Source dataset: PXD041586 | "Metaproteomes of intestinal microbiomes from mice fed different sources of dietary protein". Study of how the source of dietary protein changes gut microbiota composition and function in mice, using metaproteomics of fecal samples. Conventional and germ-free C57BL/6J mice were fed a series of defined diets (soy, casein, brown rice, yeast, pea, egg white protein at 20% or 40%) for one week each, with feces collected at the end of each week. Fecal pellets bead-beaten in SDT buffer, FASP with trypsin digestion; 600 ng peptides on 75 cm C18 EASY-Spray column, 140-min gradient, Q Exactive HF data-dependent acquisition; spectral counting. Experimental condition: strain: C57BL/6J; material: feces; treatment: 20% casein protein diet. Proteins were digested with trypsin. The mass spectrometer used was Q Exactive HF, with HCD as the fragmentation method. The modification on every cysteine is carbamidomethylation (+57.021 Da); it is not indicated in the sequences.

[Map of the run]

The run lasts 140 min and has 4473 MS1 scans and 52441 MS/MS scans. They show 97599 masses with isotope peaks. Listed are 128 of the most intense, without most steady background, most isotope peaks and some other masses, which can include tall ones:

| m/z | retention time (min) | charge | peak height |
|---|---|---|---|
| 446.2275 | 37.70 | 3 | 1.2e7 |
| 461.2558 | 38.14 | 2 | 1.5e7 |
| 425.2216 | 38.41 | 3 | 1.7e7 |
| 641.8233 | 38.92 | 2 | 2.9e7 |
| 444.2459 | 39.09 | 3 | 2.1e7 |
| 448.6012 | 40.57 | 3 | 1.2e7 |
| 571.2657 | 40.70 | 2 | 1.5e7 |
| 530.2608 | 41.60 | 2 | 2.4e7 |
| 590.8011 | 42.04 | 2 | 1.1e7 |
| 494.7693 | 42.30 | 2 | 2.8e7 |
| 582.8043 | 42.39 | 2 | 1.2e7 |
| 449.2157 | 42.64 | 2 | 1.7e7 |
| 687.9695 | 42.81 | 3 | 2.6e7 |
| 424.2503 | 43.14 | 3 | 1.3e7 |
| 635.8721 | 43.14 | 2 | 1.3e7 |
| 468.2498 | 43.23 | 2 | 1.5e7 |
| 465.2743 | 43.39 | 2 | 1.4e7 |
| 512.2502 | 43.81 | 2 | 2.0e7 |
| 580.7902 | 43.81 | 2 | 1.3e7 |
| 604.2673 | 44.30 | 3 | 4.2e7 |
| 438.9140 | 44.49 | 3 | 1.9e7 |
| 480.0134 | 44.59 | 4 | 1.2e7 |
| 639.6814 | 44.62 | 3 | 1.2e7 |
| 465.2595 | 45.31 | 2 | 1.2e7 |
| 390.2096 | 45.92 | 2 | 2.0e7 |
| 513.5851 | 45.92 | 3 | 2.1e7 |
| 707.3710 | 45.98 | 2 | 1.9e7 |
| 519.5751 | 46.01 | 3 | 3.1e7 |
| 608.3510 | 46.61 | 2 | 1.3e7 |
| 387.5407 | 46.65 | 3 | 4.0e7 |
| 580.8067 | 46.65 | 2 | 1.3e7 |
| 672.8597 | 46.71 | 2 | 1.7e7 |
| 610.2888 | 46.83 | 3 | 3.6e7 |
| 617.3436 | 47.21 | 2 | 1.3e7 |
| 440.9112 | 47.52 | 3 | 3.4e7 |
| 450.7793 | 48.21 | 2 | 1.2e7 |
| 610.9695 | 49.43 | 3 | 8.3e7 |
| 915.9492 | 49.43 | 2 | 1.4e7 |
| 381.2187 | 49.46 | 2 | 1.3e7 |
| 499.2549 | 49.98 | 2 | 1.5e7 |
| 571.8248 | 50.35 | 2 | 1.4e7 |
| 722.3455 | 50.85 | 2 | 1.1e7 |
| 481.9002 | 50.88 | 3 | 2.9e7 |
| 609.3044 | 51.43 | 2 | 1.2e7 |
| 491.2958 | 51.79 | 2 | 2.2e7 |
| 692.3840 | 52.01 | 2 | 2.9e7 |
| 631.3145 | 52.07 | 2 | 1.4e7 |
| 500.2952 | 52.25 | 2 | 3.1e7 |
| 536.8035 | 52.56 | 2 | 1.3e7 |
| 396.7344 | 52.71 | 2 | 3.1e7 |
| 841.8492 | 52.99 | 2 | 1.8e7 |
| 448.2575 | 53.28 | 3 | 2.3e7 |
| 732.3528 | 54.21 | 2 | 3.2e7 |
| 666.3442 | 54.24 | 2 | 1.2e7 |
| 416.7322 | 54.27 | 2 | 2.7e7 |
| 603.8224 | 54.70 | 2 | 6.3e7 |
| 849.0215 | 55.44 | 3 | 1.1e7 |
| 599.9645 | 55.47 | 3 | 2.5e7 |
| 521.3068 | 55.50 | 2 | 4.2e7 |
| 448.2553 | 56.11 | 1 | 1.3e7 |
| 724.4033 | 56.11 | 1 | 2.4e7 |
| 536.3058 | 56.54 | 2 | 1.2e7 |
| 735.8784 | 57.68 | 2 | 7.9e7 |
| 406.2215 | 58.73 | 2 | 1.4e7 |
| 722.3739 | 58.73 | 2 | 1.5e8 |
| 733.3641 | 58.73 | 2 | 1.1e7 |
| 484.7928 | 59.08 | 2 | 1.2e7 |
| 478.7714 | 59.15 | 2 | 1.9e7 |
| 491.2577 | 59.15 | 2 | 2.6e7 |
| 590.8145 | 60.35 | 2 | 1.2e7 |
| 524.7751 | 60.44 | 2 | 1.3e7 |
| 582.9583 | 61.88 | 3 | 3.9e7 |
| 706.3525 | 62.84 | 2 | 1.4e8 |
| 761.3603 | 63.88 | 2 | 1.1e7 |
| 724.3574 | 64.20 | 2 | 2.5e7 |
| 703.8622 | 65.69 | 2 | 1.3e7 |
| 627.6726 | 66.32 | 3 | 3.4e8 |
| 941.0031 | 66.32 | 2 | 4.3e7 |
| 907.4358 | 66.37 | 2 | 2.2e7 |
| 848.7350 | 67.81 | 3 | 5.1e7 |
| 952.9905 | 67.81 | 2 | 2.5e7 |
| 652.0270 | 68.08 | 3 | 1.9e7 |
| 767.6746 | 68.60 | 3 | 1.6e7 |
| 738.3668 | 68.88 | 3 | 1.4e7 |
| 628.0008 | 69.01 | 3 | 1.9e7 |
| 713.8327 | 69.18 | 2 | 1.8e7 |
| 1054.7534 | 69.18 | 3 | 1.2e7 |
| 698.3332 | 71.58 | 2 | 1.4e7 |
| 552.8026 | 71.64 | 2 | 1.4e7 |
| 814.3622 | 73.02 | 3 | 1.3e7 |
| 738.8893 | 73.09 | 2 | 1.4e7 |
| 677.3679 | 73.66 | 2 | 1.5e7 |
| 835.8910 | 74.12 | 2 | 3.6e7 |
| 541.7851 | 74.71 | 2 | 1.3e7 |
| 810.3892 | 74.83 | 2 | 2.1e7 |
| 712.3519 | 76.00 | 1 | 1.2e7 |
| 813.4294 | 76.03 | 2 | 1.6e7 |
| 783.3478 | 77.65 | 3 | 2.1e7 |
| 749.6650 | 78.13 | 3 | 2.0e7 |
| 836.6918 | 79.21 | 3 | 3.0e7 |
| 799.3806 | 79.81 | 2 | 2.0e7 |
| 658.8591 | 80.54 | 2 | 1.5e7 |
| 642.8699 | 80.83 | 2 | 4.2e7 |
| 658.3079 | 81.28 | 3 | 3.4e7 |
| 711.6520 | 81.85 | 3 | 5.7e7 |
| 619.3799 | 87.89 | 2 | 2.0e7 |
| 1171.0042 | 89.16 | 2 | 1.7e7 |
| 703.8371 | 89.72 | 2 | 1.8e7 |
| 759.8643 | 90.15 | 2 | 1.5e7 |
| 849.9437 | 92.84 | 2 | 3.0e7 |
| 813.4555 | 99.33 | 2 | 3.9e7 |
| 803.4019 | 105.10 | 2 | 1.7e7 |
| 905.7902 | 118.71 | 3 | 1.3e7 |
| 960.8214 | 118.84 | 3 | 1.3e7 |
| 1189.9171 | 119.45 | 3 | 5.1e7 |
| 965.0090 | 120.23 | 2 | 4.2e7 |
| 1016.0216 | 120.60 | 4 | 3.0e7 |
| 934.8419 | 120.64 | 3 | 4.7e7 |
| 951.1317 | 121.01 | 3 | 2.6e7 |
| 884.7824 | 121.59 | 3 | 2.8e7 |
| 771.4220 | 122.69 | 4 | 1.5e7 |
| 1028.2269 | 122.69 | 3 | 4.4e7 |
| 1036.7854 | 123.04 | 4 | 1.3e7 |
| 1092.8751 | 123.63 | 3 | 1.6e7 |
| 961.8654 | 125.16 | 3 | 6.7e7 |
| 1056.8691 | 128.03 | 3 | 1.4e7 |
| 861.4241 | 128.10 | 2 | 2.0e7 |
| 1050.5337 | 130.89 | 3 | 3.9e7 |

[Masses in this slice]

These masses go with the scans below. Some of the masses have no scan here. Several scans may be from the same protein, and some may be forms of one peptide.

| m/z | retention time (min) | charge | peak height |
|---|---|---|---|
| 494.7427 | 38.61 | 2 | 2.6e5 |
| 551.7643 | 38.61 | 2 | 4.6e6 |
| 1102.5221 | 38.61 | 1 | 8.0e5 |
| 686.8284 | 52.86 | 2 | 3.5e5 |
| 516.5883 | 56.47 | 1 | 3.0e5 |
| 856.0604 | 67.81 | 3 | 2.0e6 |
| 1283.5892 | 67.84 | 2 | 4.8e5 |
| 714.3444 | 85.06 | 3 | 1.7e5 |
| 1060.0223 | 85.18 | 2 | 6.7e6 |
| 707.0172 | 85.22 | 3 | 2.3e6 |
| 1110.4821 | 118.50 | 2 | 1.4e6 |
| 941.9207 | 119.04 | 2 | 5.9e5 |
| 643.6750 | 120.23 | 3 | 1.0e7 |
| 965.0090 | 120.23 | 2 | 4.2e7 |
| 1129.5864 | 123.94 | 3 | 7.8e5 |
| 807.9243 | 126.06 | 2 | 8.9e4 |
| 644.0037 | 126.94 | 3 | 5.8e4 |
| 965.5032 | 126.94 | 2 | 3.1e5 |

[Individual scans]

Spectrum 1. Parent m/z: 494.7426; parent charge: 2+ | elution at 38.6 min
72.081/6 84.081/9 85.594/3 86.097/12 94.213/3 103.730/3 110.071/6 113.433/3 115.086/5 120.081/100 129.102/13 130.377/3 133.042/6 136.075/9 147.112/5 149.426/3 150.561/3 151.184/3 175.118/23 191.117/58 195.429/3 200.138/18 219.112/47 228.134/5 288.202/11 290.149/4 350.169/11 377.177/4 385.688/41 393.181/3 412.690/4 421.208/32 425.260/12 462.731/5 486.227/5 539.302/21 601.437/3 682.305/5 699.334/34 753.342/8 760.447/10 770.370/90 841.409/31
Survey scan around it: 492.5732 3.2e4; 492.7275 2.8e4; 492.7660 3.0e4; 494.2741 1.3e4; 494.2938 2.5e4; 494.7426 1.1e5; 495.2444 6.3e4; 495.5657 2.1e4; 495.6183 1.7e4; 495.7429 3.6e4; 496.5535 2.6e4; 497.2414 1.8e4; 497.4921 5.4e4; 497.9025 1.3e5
Candidates:
#1 FAACNHLR | confident, 99%
Source protein: Pancreatic triacylglycerol lipase (Pnlip, Q6P8U6, Mus musculus) (or a close relative)
Peak identities:
175.118  y1
288.202  y2
425.260  y3
539.302  y4
699.334  y5
350.169  y5(2+)
770.370  y6
385.688  y6(2+)
841.409  y7
421.208  y7(2+)
219.112  b2
290.149  b3
682.305  y5-17
753.342  y6-17
377.177  y6-17(2+)
412.690  y7-17(2+)
191.117  a2
486.227  p-17(2+)
86.097  imm(L/I)
110.071  imm(H)
120.081  imm(F)
133.042  imm(C(cam))

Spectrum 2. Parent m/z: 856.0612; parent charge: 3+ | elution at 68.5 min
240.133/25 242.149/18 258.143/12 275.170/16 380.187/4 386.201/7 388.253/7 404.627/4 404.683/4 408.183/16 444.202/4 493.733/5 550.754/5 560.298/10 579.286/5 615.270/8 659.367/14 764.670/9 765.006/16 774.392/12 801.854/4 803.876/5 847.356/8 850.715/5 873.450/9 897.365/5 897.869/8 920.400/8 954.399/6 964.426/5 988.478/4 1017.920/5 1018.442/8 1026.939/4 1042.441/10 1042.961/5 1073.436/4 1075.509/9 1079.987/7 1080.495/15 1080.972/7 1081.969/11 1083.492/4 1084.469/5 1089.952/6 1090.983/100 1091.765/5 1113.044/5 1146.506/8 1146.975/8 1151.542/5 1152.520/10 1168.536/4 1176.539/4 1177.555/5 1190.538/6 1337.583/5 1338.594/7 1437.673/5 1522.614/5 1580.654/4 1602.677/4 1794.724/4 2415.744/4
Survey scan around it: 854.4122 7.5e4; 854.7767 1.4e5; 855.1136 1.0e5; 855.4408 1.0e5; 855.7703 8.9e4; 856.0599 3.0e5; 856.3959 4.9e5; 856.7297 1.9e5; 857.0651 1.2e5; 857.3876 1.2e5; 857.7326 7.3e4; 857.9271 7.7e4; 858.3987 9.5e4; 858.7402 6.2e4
Candidates:
#1 GSLQPGTSHVNEFDSDVDVGDLQK with a sodium ion in place of a proton (+21.982 Da); the site is not settled | probable, 90%
Source protein: Pancreatic triacylglycerol lipase (Pnlip, Q6P8U6, Mus musculus)
Peak identities:
275.170  y2
388.253  y3
560.298  y5
659.367  y6
774.392  y7
873.450  y8
988.478  y9
1075.509  y10
1190.538  y11
1602.677  y14
801.854  y14(2+)
1042.441  y19(2+)
1090.983  y20(2+)
258.143  b3
386.201  b4
615.270  b12(2+)
847.356  b16(2+)
954.399  b18(2+)
1089.952  b21(2+)
1146.506  b22(2+)
1081.969  y20-18(2+)
240.133  b3-18
1080.972  b21-18(2+)
242.149  int LQ
579.286  int PGTSHV

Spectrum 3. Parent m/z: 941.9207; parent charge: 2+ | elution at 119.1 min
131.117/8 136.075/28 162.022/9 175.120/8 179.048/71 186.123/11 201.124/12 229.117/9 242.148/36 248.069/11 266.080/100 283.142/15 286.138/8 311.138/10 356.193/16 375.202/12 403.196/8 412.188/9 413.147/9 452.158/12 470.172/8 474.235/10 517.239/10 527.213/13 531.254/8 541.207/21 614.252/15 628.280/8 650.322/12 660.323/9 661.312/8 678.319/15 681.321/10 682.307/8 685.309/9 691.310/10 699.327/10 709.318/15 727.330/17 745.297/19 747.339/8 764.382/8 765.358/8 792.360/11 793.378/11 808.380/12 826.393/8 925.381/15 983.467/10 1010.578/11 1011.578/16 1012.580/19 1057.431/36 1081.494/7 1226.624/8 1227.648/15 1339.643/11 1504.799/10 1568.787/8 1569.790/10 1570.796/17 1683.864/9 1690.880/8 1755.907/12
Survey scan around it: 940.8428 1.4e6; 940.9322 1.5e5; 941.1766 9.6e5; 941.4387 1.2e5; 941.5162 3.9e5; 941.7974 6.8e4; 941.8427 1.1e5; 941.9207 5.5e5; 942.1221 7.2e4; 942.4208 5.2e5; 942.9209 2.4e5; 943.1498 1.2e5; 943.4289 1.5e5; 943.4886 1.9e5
Candidates:
#1 FYTDSIVNPTGFAGFSC | confident, 99%
Source protein: Pancreatic triacylglycerol lipase (Pnlip, Q6P8U6, Mus musculus)
Peak identities:
179.048  y1
266.080  y2
413.147  y3
470.172  y4
541.207  y5
745.297  y7
1057.431  y10
311.138  b2
412.188  b3
527.213  b4
614.252  b5
727.330  b6
826.393  b7
248.069  y2-18
452.158  y4-18
925.381  y9-18
709.318  b6-18
808.380  b7-18
283.142  a2
201.124  int SI
403.196  int PTGF
474.235  int PTGFA
531.254  int PTGFAG
136.075  imm(Y)

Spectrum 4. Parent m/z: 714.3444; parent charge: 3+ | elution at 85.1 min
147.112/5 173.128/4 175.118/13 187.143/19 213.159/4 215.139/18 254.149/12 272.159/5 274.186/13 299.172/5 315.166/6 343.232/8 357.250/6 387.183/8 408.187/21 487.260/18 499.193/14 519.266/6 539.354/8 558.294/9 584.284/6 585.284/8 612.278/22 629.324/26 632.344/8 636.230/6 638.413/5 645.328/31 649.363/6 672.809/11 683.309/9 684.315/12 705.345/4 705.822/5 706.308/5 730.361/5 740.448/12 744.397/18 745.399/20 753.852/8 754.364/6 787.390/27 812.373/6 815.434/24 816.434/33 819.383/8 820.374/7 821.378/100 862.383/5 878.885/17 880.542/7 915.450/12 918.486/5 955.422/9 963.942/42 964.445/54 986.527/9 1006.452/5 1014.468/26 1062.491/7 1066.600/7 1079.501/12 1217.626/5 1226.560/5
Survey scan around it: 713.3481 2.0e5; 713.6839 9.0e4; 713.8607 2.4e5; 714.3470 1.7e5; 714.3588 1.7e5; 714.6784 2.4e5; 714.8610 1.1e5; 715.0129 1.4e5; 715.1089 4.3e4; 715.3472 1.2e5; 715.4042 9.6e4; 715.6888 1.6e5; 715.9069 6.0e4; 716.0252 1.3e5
Candidates:
#1 ITGLDPAEPYFQGTPEEVR and a sodium ion in place of a proton (+21.982 Da), position not fixed by the fragments | probable, 90%
Source protein: Pancreatic triacylglycerol lipase (Pnlip, Q6P8U6, Mus musculus)
Peak identities:
175.118  y1
274.186  y2
629.324  y5
315.166  y5(2+)
730.361  y6
787.390  y7
915.450  y8
821.378  y14(2+)
878.885  y15(2+)
963.942  y17(2+)
1014.468  y18(2+)
215.139  b2
272.159  b3
819.383  b8
1079.501  b10
1226.560  b11
812.373  y14-18(2+)
955.422  y17-17(2+)
254.149  b3-18
187.143  a2
387.183  int TGLD
408.187  int PYF
964.445  y17(2+)+i

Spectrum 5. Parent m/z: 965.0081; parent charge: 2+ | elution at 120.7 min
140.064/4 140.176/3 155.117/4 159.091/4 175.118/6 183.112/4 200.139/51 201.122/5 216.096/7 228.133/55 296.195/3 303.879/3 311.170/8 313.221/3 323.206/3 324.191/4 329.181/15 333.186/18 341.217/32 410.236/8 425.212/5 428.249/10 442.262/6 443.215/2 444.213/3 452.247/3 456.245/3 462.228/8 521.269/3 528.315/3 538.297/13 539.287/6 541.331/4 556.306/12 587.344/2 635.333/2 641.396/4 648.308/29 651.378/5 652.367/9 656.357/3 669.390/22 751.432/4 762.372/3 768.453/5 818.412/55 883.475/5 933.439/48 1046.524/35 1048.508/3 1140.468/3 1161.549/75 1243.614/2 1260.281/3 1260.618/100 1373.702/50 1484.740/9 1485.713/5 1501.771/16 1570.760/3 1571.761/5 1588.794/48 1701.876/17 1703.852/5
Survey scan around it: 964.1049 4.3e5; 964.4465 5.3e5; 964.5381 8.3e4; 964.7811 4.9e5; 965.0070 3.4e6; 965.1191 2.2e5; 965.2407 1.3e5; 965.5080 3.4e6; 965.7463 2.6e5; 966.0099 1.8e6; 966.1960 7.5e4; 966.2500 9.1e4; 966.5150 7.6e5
Candidates:
#1 NILSQIVDIDGIWEGTR | confident, 99%
Source protein: Pancreatic triacylglycerol lipase (Pnlip, Q6P8U6, Mus musculus)
Peak identities:
175.118  y1
333.186  y3
462.228  y4
648.308  y5
818.412  y7
933.439  y8
1046.524  y9
1161.549  y10
1260.618  y11
1373.702  y12
1501.771  y13
1588.794  y14
1701.876  y15
228.133  b2
341.217  b3
428.249  b4
556.306  b5
669.390  b6
768.453  b7
1484.740  y13-17
1571.761  y14-17
323.206  b3-18
324.191  b3-17
410.236  b4-18
538.297  b5-18
651.378  b6-18
652.367  b6-17
751.432  b7-17
200.139  a2
313.221  a3
528.315  a5
641.396  a6
183.112  int LS-18
201.122  int LS
216.096  int SQ
311.170  int LSQ-18
329.181  int LSQ
442.262  int ILSQ
443.215  int VDID
456.245  int QIVD
159.091  imm(W)

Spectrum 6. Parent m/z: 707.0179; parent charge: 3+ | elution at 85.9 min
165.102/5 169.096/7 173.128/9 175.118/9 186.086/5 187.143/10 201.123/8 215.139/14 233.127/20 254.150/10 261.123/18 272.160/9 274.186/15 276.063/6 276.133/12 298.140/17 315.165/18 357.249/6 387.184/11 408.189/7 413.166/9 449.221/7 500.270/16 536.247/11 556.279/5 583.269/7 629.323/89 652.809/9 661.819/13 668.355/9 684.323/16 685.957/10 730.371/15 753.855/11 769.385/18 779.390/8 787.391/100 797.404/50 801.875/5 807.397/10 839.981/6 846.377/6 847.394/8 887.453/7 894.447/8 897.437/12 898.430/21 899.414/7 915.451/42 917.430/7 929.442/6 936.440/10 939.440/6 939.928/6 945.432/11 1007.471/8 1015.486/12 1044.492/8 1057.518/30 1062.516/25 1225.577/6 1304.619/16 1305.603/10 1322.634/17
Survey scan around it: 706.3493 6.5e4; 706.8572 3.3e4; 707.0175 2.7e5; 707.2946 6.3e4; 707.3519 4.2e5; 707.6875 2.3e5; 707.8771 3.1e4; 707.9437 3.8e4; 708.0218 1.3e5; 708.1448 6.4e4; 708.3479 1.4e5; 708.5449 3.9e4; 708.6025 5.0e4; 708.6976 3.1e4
Compared with scan 4, this peptide measures about 21.98 Da lighter. Shared peaks include scan 4's b3, y1, y2, y5, y5(2+), y6, y7 and y8. Moved by the same mass: scan 4's b8 to 797.404, b10 to 1057.518.
Candidates:
#1 ITGLDPAEPYFQGTPEEVR | confident, 99%
Source protein: Pancreatic triacylglycerol lipase (Pnlip, Q6P8U6, Mus musculus)
Peak identities:
175.118  y1
274.186  y2
629.323  y5
315.165  y5(2+)
730.371  y6
787.391  y7
915.451  y8
1062.516  y9
1225.577  y10
1322.634  y11
661.819  y11(2+)
215.139  b2
272.160  b3
500.270  b5
668.355  b7
797.404  b8
894.447  b9
1057.518  b10
769.385  y7-18
897.437  y8-18
898.430  y8-17
449.221  y8-18(2+)
1304.619  y11-18
1305.603  y11-17
652.809  y11-18(2+)
801.875  y14-17(2+)
254.150  b3-18
779.390  b8-18
187.143  a2
169.096  int PA
186.086  int QG
233.127  int PY-28
261.123  int PY
276.133  int FQ
298.140  int PAE
387.184  int TGLD
408.189  int PYF
413.166  int DPAE
536.247  int PYFQ

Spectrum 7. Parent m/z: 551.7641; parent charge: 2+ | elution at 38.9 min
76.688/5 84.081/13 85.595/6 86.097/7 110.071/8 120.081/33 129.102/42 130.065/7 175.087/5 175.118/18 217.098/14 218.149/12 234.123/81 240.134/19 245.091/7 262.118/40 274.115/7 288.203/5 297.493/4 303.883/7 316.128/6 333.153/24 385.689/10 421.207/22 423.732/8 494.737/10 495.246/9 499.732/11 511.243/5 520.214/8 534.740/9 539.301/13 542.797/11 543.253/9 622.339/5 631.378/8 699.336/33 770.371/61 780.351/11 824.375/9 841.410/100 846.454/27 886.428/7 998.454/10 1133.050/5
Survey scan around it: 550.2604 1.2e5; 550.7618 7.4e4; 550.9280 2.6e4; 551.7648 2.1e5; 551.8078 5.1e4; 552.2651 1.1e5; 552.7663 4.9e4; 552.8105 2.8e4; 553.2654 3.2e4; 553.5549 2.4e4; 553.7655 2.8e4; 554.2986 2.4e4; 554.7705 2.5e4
Against scan 1, the neutral mass is about 114.04 Da heavier. The two peak together, so the shorter may have broken off the longer in the ion source. Shared peaks include scan 1's y1, y2, y4, y5, y6, y6(2+), y7 and y7(2+). Shifted by that mass: scan 1's b2 to 333.153 (b3 here).
Candidates:
#1 NFAACNHLR | confident, 99%
Source protein: Pancreatic triacylglycerol lipase (Pnlip, Q6P8U6, Mus musculus) (or a close relative)
Peak identities:
175.118  y1
288.203  y2
539.301  y4
699.336  y5
770.371  y6
385.689  y6(2+)
841.410  y7
421.207  y7(2+)
494.737  y8(2+)
262.118  b2
333.153  b3
824.375  y7-17
245.091  b2-17
316.128  b3-17
234.123  a2
543.253  p-17(2+)
86.097  imm(L/I)
110.071  imm(H)
120.081  imm(F)

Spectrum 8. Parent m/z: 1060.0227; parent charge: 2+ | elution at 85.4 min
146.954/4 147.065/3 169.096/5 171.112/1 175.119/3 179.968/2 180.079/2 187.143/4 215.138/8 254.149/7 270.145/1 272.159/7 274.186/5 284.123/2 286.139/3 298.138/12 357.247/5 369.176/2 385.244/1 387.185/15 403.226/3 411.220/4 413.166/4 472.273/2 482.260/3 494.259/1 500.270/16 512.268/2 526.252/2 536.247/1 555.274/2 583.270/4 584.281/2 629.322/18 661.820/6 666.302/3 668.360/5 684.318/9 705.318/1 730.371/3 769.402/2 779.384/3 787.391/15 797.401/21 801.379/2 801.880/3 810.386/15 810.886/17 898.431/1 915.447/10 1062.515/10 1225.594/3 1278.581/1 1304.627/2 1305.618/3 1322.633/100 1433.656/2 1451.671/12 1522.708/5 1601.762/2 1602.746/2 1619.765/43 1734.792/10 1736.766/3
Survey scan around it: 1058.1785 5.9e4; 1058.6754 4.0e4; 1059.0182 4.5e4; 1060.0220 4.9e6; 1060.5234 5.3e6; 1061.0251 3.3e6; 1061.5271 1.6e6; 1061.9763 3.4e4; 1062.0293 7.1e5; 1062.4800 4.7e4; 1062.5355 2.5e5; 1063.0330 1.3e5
The same neutral mass as scan 6, in a different charge state. Shared peaks include scan 6's y2, y5, y6, y7, y8, y9, y11 and y11(2+).
Candidates:
#1 ITGLDPAEPYFQGTPEEVR | confident, 99%
Source protein: Pancreatic triacylglycerol lipase (Pnlip, Q6P8U6, Mus musculus)
Peak identities:
175.119  y1
274.186  y2
403.226  y3
629.322  y5
730.371  y6
787.391  y7
915.447  y8
1062.515  y9
1322.633  y11
661.820  y11(2+)
1451.671  y12
1522.708  y13
1619.765  y14
810.386  y14(2+)
1734.792  y15
215.138  b2
272.159  b3
385.244  b4
500.270  b5
668.360  b7
797.401  b8
898.431  y8-17
1304.627  y11-18
1433.656  y12-18
1601.762  y14-18
1602.746  y14-17
801.379  y14-18(2+)
801.880  y14-17(2+)
254.149  b3-18
482.260  b5-18
779.384  b8-18
187.143  a2
357.247  a4
472.273  a5
769.402  a8
169.096  int PA
171.112  int GL
284.123  int DPA
286.139  int GLD
298.138  int PAE
387.185  int TGLD
413.166  int DPAE
536.247  int PYFQ
705.318  int PAEPYF
810.886  y14(2+)+i

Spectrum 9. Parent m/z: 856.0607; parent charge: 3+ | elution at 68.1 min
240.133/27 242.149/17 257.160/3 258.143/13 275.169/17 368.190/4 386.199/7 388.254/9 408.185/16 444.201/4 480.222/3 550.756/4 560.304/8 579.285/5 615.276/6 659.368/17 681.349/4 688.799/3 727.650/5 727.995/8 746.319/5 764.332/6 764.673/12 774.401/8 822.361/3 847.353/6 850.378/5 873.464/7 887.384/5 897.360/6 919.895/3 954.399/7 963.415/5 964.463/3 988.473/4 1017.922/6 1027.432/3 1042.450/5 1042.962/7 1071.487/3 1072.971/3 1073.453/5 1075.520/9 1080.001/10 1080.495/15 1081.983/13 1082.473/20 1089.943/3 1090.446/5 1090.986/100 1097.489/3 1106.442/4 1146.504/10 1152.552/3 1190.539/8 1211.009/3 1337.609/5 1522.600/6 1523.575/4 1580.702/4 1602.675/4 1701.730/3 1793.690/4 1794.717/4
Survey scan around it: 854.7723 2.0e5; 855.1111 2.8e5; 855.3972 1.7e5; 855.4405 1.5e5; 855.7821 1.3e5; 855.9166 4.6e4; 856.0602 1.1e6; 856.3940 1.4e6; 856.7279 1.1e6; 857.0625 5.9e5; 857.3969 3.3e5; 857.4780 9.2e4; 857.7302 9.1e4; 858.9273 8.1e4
Candidates: no confident match

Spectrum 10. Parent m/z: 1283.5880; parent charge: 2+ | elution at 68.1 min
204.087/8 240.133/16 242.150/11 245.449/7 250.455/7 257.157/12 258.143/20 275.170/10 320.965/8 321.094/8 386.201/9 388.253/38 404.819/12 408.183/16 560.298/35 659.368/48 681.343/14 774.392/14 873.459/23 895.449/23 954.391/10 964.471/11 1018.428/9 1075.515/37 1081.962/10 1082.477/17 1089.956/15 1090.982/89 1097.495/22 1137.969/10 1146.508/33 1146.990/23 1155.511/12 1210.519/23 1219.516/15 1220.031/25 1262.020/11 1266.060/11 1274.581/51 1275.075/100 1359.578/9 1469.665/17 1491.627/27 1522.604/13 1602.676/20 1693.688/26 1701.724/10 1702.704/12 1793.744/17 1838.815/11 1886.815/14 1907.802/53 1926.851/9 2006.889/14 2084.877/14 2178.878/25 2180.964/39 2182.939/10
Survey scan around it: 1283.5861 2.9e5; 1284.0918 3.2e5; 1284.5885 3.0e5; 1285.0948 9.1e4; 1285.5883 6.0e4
Same neutral mass as scan 2, at another charge and at about the same time. A modification may sit on another residue here, which would move the fragments between the two sites. Shared peaks include that scan's y3, y5, y6, y7, y8, y10, y14 and y20(2+).
Candidates:
#1 GSLQPGTSHVNEFDSDVDVGDLQK with a sodium ion in place of a proton (+21.982 Da) (unlocalised) | probable, 90%
Source protein: Pancreatic triacylglycerol lipase (Pnlip, Q6P8U6, Mus musculus)
Peak identities:
275.170  y2
388.253  y3
560.298  y5
659.368  y6
774.392  y7
873.459  y8
1075.515  y10
1359.578  y12
1602.676  y14
1701.724  y15
1838.815  y16
2180.964  y20
1090.982  y20(2+)
258.143  b3
386.201  b4
964.471  b10
1491.627  b14
1693.688  b16
1907.802  b18
954.391  b18(2+)
2006.889  b19
2178.878  b21
1089.956  b21(2+)
1146.508  b22(2+)
1210.519  b23(2+)
257.157  y2-18
1081.962  y20-18(2+)
1082.477  y20-17(2+)
240.133  b3-18
1137.969  b22-17(2+)
1274.581  p-18(2+)
1275.075  p-17(2+)
242.150  int LQ

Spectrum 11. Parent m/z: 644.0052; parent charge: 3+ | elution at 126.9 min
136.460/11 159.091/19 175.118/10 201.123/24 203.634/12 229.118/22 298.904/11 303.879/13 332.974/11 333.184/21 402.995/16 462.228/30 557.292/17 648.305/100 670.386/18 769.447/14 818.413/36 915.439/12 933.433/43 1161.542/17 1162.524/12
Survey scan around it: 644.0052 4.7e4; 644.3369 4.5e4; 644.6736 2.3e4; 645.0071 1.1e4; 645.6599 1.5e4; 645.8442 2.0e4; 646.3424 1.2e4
Against scan 5, this peptide measures about 0.99 Da heavier. Shared peaks include that scan's y1, y3, y4, y5, y7, y8 and y10. Shifted by that mass: scan 5's b2 to 229.118, b5 to 557.292, b6 to 670.386, b7 to 769.447.
Candidates:
#1 N[Deamidated]ILSQIVDIDGIWEGTR | probable, 95%
Source protein: Pancreatic triacylglycerol lipase (Pnlip, Q6P8U6, Mus musculus)
Peak identities:
175.118  y1
333.184  y3
462.228  y4
648.305  y5
818.413  y7
933.433  y8
1161.542  y10
229.118  b2
557.292  b5
670.386  b6
769.447  b7
915.439  y8-18
201.123  a2
159.091  imm(W)

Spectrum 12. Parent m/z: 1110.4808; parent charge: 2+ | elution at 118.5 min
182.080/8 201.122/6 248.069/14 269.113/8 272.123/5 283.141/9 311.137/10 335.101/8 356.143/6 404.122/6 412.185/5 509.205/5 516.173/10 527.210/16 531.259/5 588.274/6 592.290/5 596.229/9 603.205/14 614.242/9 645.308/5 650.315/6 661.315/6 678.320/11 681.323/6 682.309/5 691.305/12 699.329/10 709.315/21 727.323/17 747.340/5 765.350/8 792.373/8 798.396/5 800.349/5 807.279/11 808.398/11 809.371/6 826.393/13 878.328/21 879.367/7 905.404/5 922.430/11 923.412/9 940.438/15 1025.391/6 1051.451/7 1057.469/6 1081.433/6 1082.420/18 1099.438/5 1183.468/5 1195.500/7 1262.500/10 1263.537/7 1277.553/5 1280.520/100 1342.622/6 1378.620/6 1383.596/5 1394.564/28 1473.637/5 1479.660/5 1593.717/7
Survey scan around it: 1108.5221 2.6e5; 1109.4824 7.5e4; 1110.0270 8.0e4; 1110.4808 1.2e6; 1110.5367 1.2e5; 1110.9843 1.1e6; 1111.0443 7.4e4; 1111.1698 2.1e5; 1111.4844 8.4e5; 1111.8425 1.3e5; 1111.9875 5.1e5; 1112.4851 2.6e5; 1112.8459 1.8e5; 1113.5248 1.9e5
Compared with scan 3, the neutral mass is about 337.12 Da heavier. Recurring here: scan 3's b2, b3, b4, b5, b6 and b7. Shifted by that mass: scan 3's y1 to 516.173 (y4 here), y2 to 603.205 (y5 here), y5 to 878.328 (y8 here), y7 to 1082.420 (y10 here), y10 to 1394.564 (y13 here).
Candidates:
#1 FYTDSIVNPTGFAGFSCSSY | confident, 99%
Source protein: Pancreatic triacylglycerol lipase (Pnlip, Q6P8U6, Mus musculus)
Peak identities:
182.080  y1
269.113  y2
356.143  y3
516.173  y4
603.205  y5
878.328  y8
1025.391  y9
1082.420  y10
1183.468  y11
1280.520  y12
1394.564  y13
311.137  b2
412.185  b3
527.210  b4
614.242  b5
727.323  b6
826.393  b7
940.438  b8
1342.622  b12
1262.500  y12-18
509.205  b4-18
596.229  b5-18
709.315  b6-18
922.430  b8-18
923.412  b8-17
283.141  a2
699.329  a6
798.396  a7
201.122  int SI
248.069  int SC
335.101  int SCS

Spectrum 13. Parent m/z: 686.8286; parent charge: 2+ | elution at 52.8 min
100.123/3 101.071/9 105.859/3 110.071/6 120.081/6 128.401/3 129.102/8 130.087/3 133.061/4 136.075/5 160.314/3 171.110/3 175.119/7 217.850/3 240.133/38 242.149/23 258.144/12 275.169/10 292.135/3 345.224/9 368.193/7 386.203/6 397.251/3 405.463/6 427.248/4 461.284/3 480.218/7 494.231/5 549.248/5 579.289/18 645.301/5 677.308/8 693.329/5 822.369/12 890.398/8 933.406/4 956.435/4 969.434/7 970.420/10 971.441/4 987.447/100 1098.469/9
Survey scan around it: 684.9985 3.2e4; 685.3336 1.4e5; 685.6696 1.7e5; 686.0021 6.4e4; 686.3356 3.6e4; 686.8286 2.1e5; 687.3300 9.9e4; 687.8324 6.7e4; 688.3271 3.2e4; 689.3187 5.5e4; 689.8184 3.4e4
Against scan 10, this peptide measures about 1193.52 Da lighter. Recurring here: scan 10's b3 and b4. Shifted by that mass, divided by the ion's charge: that scan's y16 to 645.301 (y5 here), y20 to 987.447 (y9 here), y20(2+) to 494.231 (y9(2+) here).
Candidates:
#1 GSLQPGTSHVNEF | probable, 85%
#2 anything else | unlikely, 15%
Source protein: Pancreatic triacylglycerol lipase (Pnlip, Q6P8U6, Mus musculus)
Peak identities:
645.301  y5
890.398  y8
987.447  y9
494.231  y9(2+)
258.144  b3
386.203  b4
969.434  y9-18
970.420  y9-17
1098.469  y10-17
549.248  y10-18(2+)
240.133  b3-18
368.193  b4-18
242.149  int LQ
480.218  int HVNE
579.289  int PGTSHV
101.071  imm(Q)
110.071  imm(H)
120.081  imm(F)

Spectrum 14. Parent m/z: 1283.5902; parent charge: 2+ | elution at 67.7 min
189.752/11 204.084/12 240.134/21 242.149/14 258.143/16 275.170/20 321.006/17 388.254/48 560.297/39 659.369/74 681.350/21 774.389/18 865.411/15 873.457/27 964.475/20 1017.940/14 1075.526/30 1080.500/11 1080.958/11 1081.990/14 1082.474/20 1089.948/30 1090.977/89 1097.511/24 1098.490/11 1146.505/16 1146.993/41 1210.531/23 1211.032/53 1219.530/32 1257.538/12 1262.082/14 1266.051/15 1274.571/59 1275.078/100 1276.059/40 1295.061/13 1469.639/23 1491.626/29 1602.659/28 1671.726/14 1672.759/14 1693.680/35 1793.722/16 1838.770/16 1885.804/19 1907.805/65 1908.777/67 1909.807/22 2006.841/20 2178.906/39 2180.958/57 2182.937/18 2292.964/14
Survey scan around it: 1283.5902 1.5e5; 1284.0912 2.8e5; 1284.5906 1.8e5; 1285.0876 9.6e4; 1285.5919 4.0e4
Same neutral mass as scan 2, at another charge. The peaks in common include that scan's y3, y5, y6, y7, y8, y10, y14 and y20(2+).
Candidates:
#1 GSLQPGTSHVNEFDSDVDVGDLQK with a sodium ion in place of a proton (+21.982 Da) (unlocalised) | probable, 90%
Source protein: Pancreatic triacylglycerol lipase (Pnlip, Q6P8U6, Mus musculus)
Peak identities:
275.170  y2
388.254  y3
560.297  y5
659.369  y6
774.389  y7
873.457  y8
1075.526  y10
1602.659  y14
1838.770  y16
2180.958  y20
1090.977  y20(2+)
258.143  b3
865.411  b9
964.475  b10
1491.626  b14
1693.680  b16
1907.805  b18
2006.841  b19
2178.906  b21
1089.948  b21(2+)
1146.505  b22(2+)
1210.531  b23(2+)
1908.777  y17-17
1081.990  y20-18(2+)
1082.474  y20-17(2+)
240.134  b3-18
1080.958  b21-18(2+)
1274.571  p-18(2+)
1275.078  p-17(2+)
242.149  int LQ
1211.032  b23(2+)+i

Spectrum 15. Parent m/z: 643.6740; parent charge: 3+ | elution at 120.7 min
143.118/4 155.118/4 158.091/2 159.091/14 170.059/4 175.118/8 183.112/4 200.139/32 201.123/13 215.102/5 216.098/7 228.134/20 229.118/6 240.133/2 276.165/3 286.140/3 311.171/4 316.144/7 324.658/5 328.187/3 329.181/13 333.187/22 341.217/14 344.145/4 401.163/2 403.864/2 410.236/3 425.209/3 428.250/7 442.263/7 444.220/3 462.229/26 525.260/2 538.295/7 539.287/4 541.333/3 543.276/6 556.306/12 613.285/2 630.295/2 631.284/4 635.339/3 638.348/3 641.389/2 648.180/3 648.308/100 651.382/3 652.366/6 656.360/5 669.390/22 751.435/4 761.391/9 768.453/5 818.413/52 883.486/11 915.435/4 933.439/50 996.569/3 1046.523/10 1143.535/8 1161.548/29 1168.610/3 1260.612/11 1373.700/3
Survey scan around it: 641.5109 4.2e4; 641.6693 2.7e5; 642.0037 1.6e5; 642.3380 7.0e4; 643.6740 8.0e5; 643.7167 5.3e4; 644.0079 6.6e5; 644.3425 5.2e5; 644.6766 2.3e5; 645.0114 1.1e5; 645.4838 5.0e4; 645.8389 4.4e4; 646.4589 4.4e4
The same neutral mass as scan 5, at another charge and at about the same time. Shared peaks include that scan's y4, y5, y7, y8, y9, y10, y11 and y12.
Candidates:
#1 NILSQIVDIDGIWEGTR | confident, 99%
Source protein: Pancreatic triacylglycerol lipase (Pnlip, Q6P8U6, Mus musculus)
Peak identities:
175.118  y1
276.165  y2
333.187  y3
462.229  y4
648.308  y5
324.658  y5(2+)
761.391  y6
818.413  y7
933.439  y8
1046.523  y9
1161.548  y10
1260.612  y11
1373.700  y12
228.134  b2
341.217  b3
428.250  b4
556.306  b5
669.390  b6
768.453  b7
883.486  b8
996.569  b9
1168.610  b11
158.091  y1-17
444.220  y4-18
630.295  y5-18
631.284  y5-17
316.144  y5-17(2+)
915.435  y8-18
1143.535  y10-18
410.236  b4-18
538.295  b5-18
651.382  b6-18
652.366  b6-17
751.435  b7-17
200.139  a2
183.112  int LS-18
201.123  int LS
215.102  int VD
216.098  int SQ
229.118  int DI
286.140  int IDG
311.171  int LSQ-18
328.187  int IVD
329.181  int LSQ
344.145  int DID
401.163  int DIDG
442.263  int ILSQ
159.091  imm(W)

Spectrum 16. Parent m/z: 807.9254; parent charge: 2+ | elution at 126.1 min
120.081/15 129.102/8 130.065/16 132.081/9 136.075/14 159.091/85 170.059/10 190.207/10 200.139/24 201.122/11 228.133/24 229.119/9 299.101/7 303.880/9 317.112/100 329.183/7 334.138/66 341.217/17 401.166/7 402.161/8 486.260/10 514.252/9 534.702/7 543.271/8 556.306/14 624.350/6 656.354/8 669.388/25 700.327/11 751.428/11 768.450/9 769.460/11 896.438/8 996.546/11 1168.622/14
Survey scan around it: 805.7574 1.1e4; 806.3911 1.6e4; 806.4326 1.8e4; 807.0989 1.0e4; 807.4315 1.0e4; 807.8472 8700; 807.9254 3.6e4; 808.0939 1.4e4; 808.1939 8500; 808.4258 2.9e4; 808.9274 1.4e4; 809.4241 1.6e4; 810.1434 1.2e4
Against scan 15, the neutral mass is about 314.16 Da lighter. Recurring here: scan 15's b2, b3, b5, b6, b7 and b11. Moved by the same mass: that scan's y5 to 334.138 (y2 here).
Candidates:
#1 NILSQIVDIDGIWE | confident, 99%
Source protein: Pancreatic triacylglycerol lipase (Pnlip, Q6P8U6, Mus musculus)
Peak identities:
334.138  y2
228.133  b2
341.217  b3
556.306  b5
669.388  b6
768.450  b7
1168.622  b11
751.428  b7-17
200.139  a2
201.122  int LS
229.119  int DI
329.183  int LSQ
401.166  int DIDG
159.091  imm(W)

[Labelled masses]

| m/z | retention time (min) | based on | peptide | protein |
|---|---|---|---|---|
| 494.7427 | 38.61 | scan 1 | FAACNHLR | Pnlip (or a close relative) |
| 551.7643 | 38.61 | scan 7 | NFAACNHLR | Pnlip (or a close relative) |
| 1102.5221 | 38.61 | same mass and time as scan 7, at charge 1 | NFAACNHLR | Pnlip (or a close relative) |
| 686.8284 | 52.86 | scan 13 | GSLQPGTSHVNEF | Pnlip |
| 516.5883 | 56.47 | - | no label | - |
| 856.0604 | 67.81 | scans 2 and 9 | GSLQPGTSHVNEFDSDVDVGDLQK plus a sodium ion in place of a proton (+21.982 Da), site not determined | Pnlip |
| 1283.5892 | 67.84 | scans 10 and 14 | GSLQPGTSHVNEFDSDVDVGDLQK and a sodium ion in place of a proton (+21.982 Da), position not fixed by the fragments | Pnlip |
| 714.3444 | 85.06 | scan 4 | ITGLDPAEPYFQGTPEEVR plus a sodium ion in place of a proton (+21.982 Da), site not determined | Pnlip |
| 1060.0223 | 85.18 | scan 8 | ITGLDPAEPYFQGTPEEVR | Pnlip |
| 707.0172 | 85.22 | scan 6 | ITGLDPAEPYFQGTPEEVR | Pnlip |
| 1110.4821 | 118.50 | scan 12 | FYTDSIVNPTGFAGFSCSSY | Pnlip |
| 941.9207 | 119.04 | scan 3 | FYTDSIVNPTGFAGFSC | Pnlip |
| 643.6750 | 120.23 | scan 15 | NILSQIVDIDGIWEGTR | Pnlip |
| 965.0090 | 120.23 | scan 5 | NILSQIVDIDGIWEGTR | Pnlip |
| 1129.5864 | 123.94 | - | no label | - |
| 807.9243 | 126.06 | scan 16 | NILSQIVDIDGIWE | Pnlip |
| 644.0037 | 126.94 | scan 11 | N[Deamidated]ILSQIVDIDGIWEGTR | Pnlip |
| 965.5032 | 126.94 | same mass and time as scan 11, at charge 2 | N[Deamidated]ILSQIVDIDGIWEGTR | Pnlip |

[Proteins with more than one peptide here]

- Scans 1, 2, 3, 4, 5, 6, 7, 8, 10, 11, 12, 13, 14, 15 and 16: 9 peptides of Pancreatic triacylglycerol lipase (Pnlip, Q6P8U6, Mus musculus). These scans cover residues 189-207, 257-282, 286-305 and 391-414 of its 465 residues. 2 of the peptides could also come from a close relative.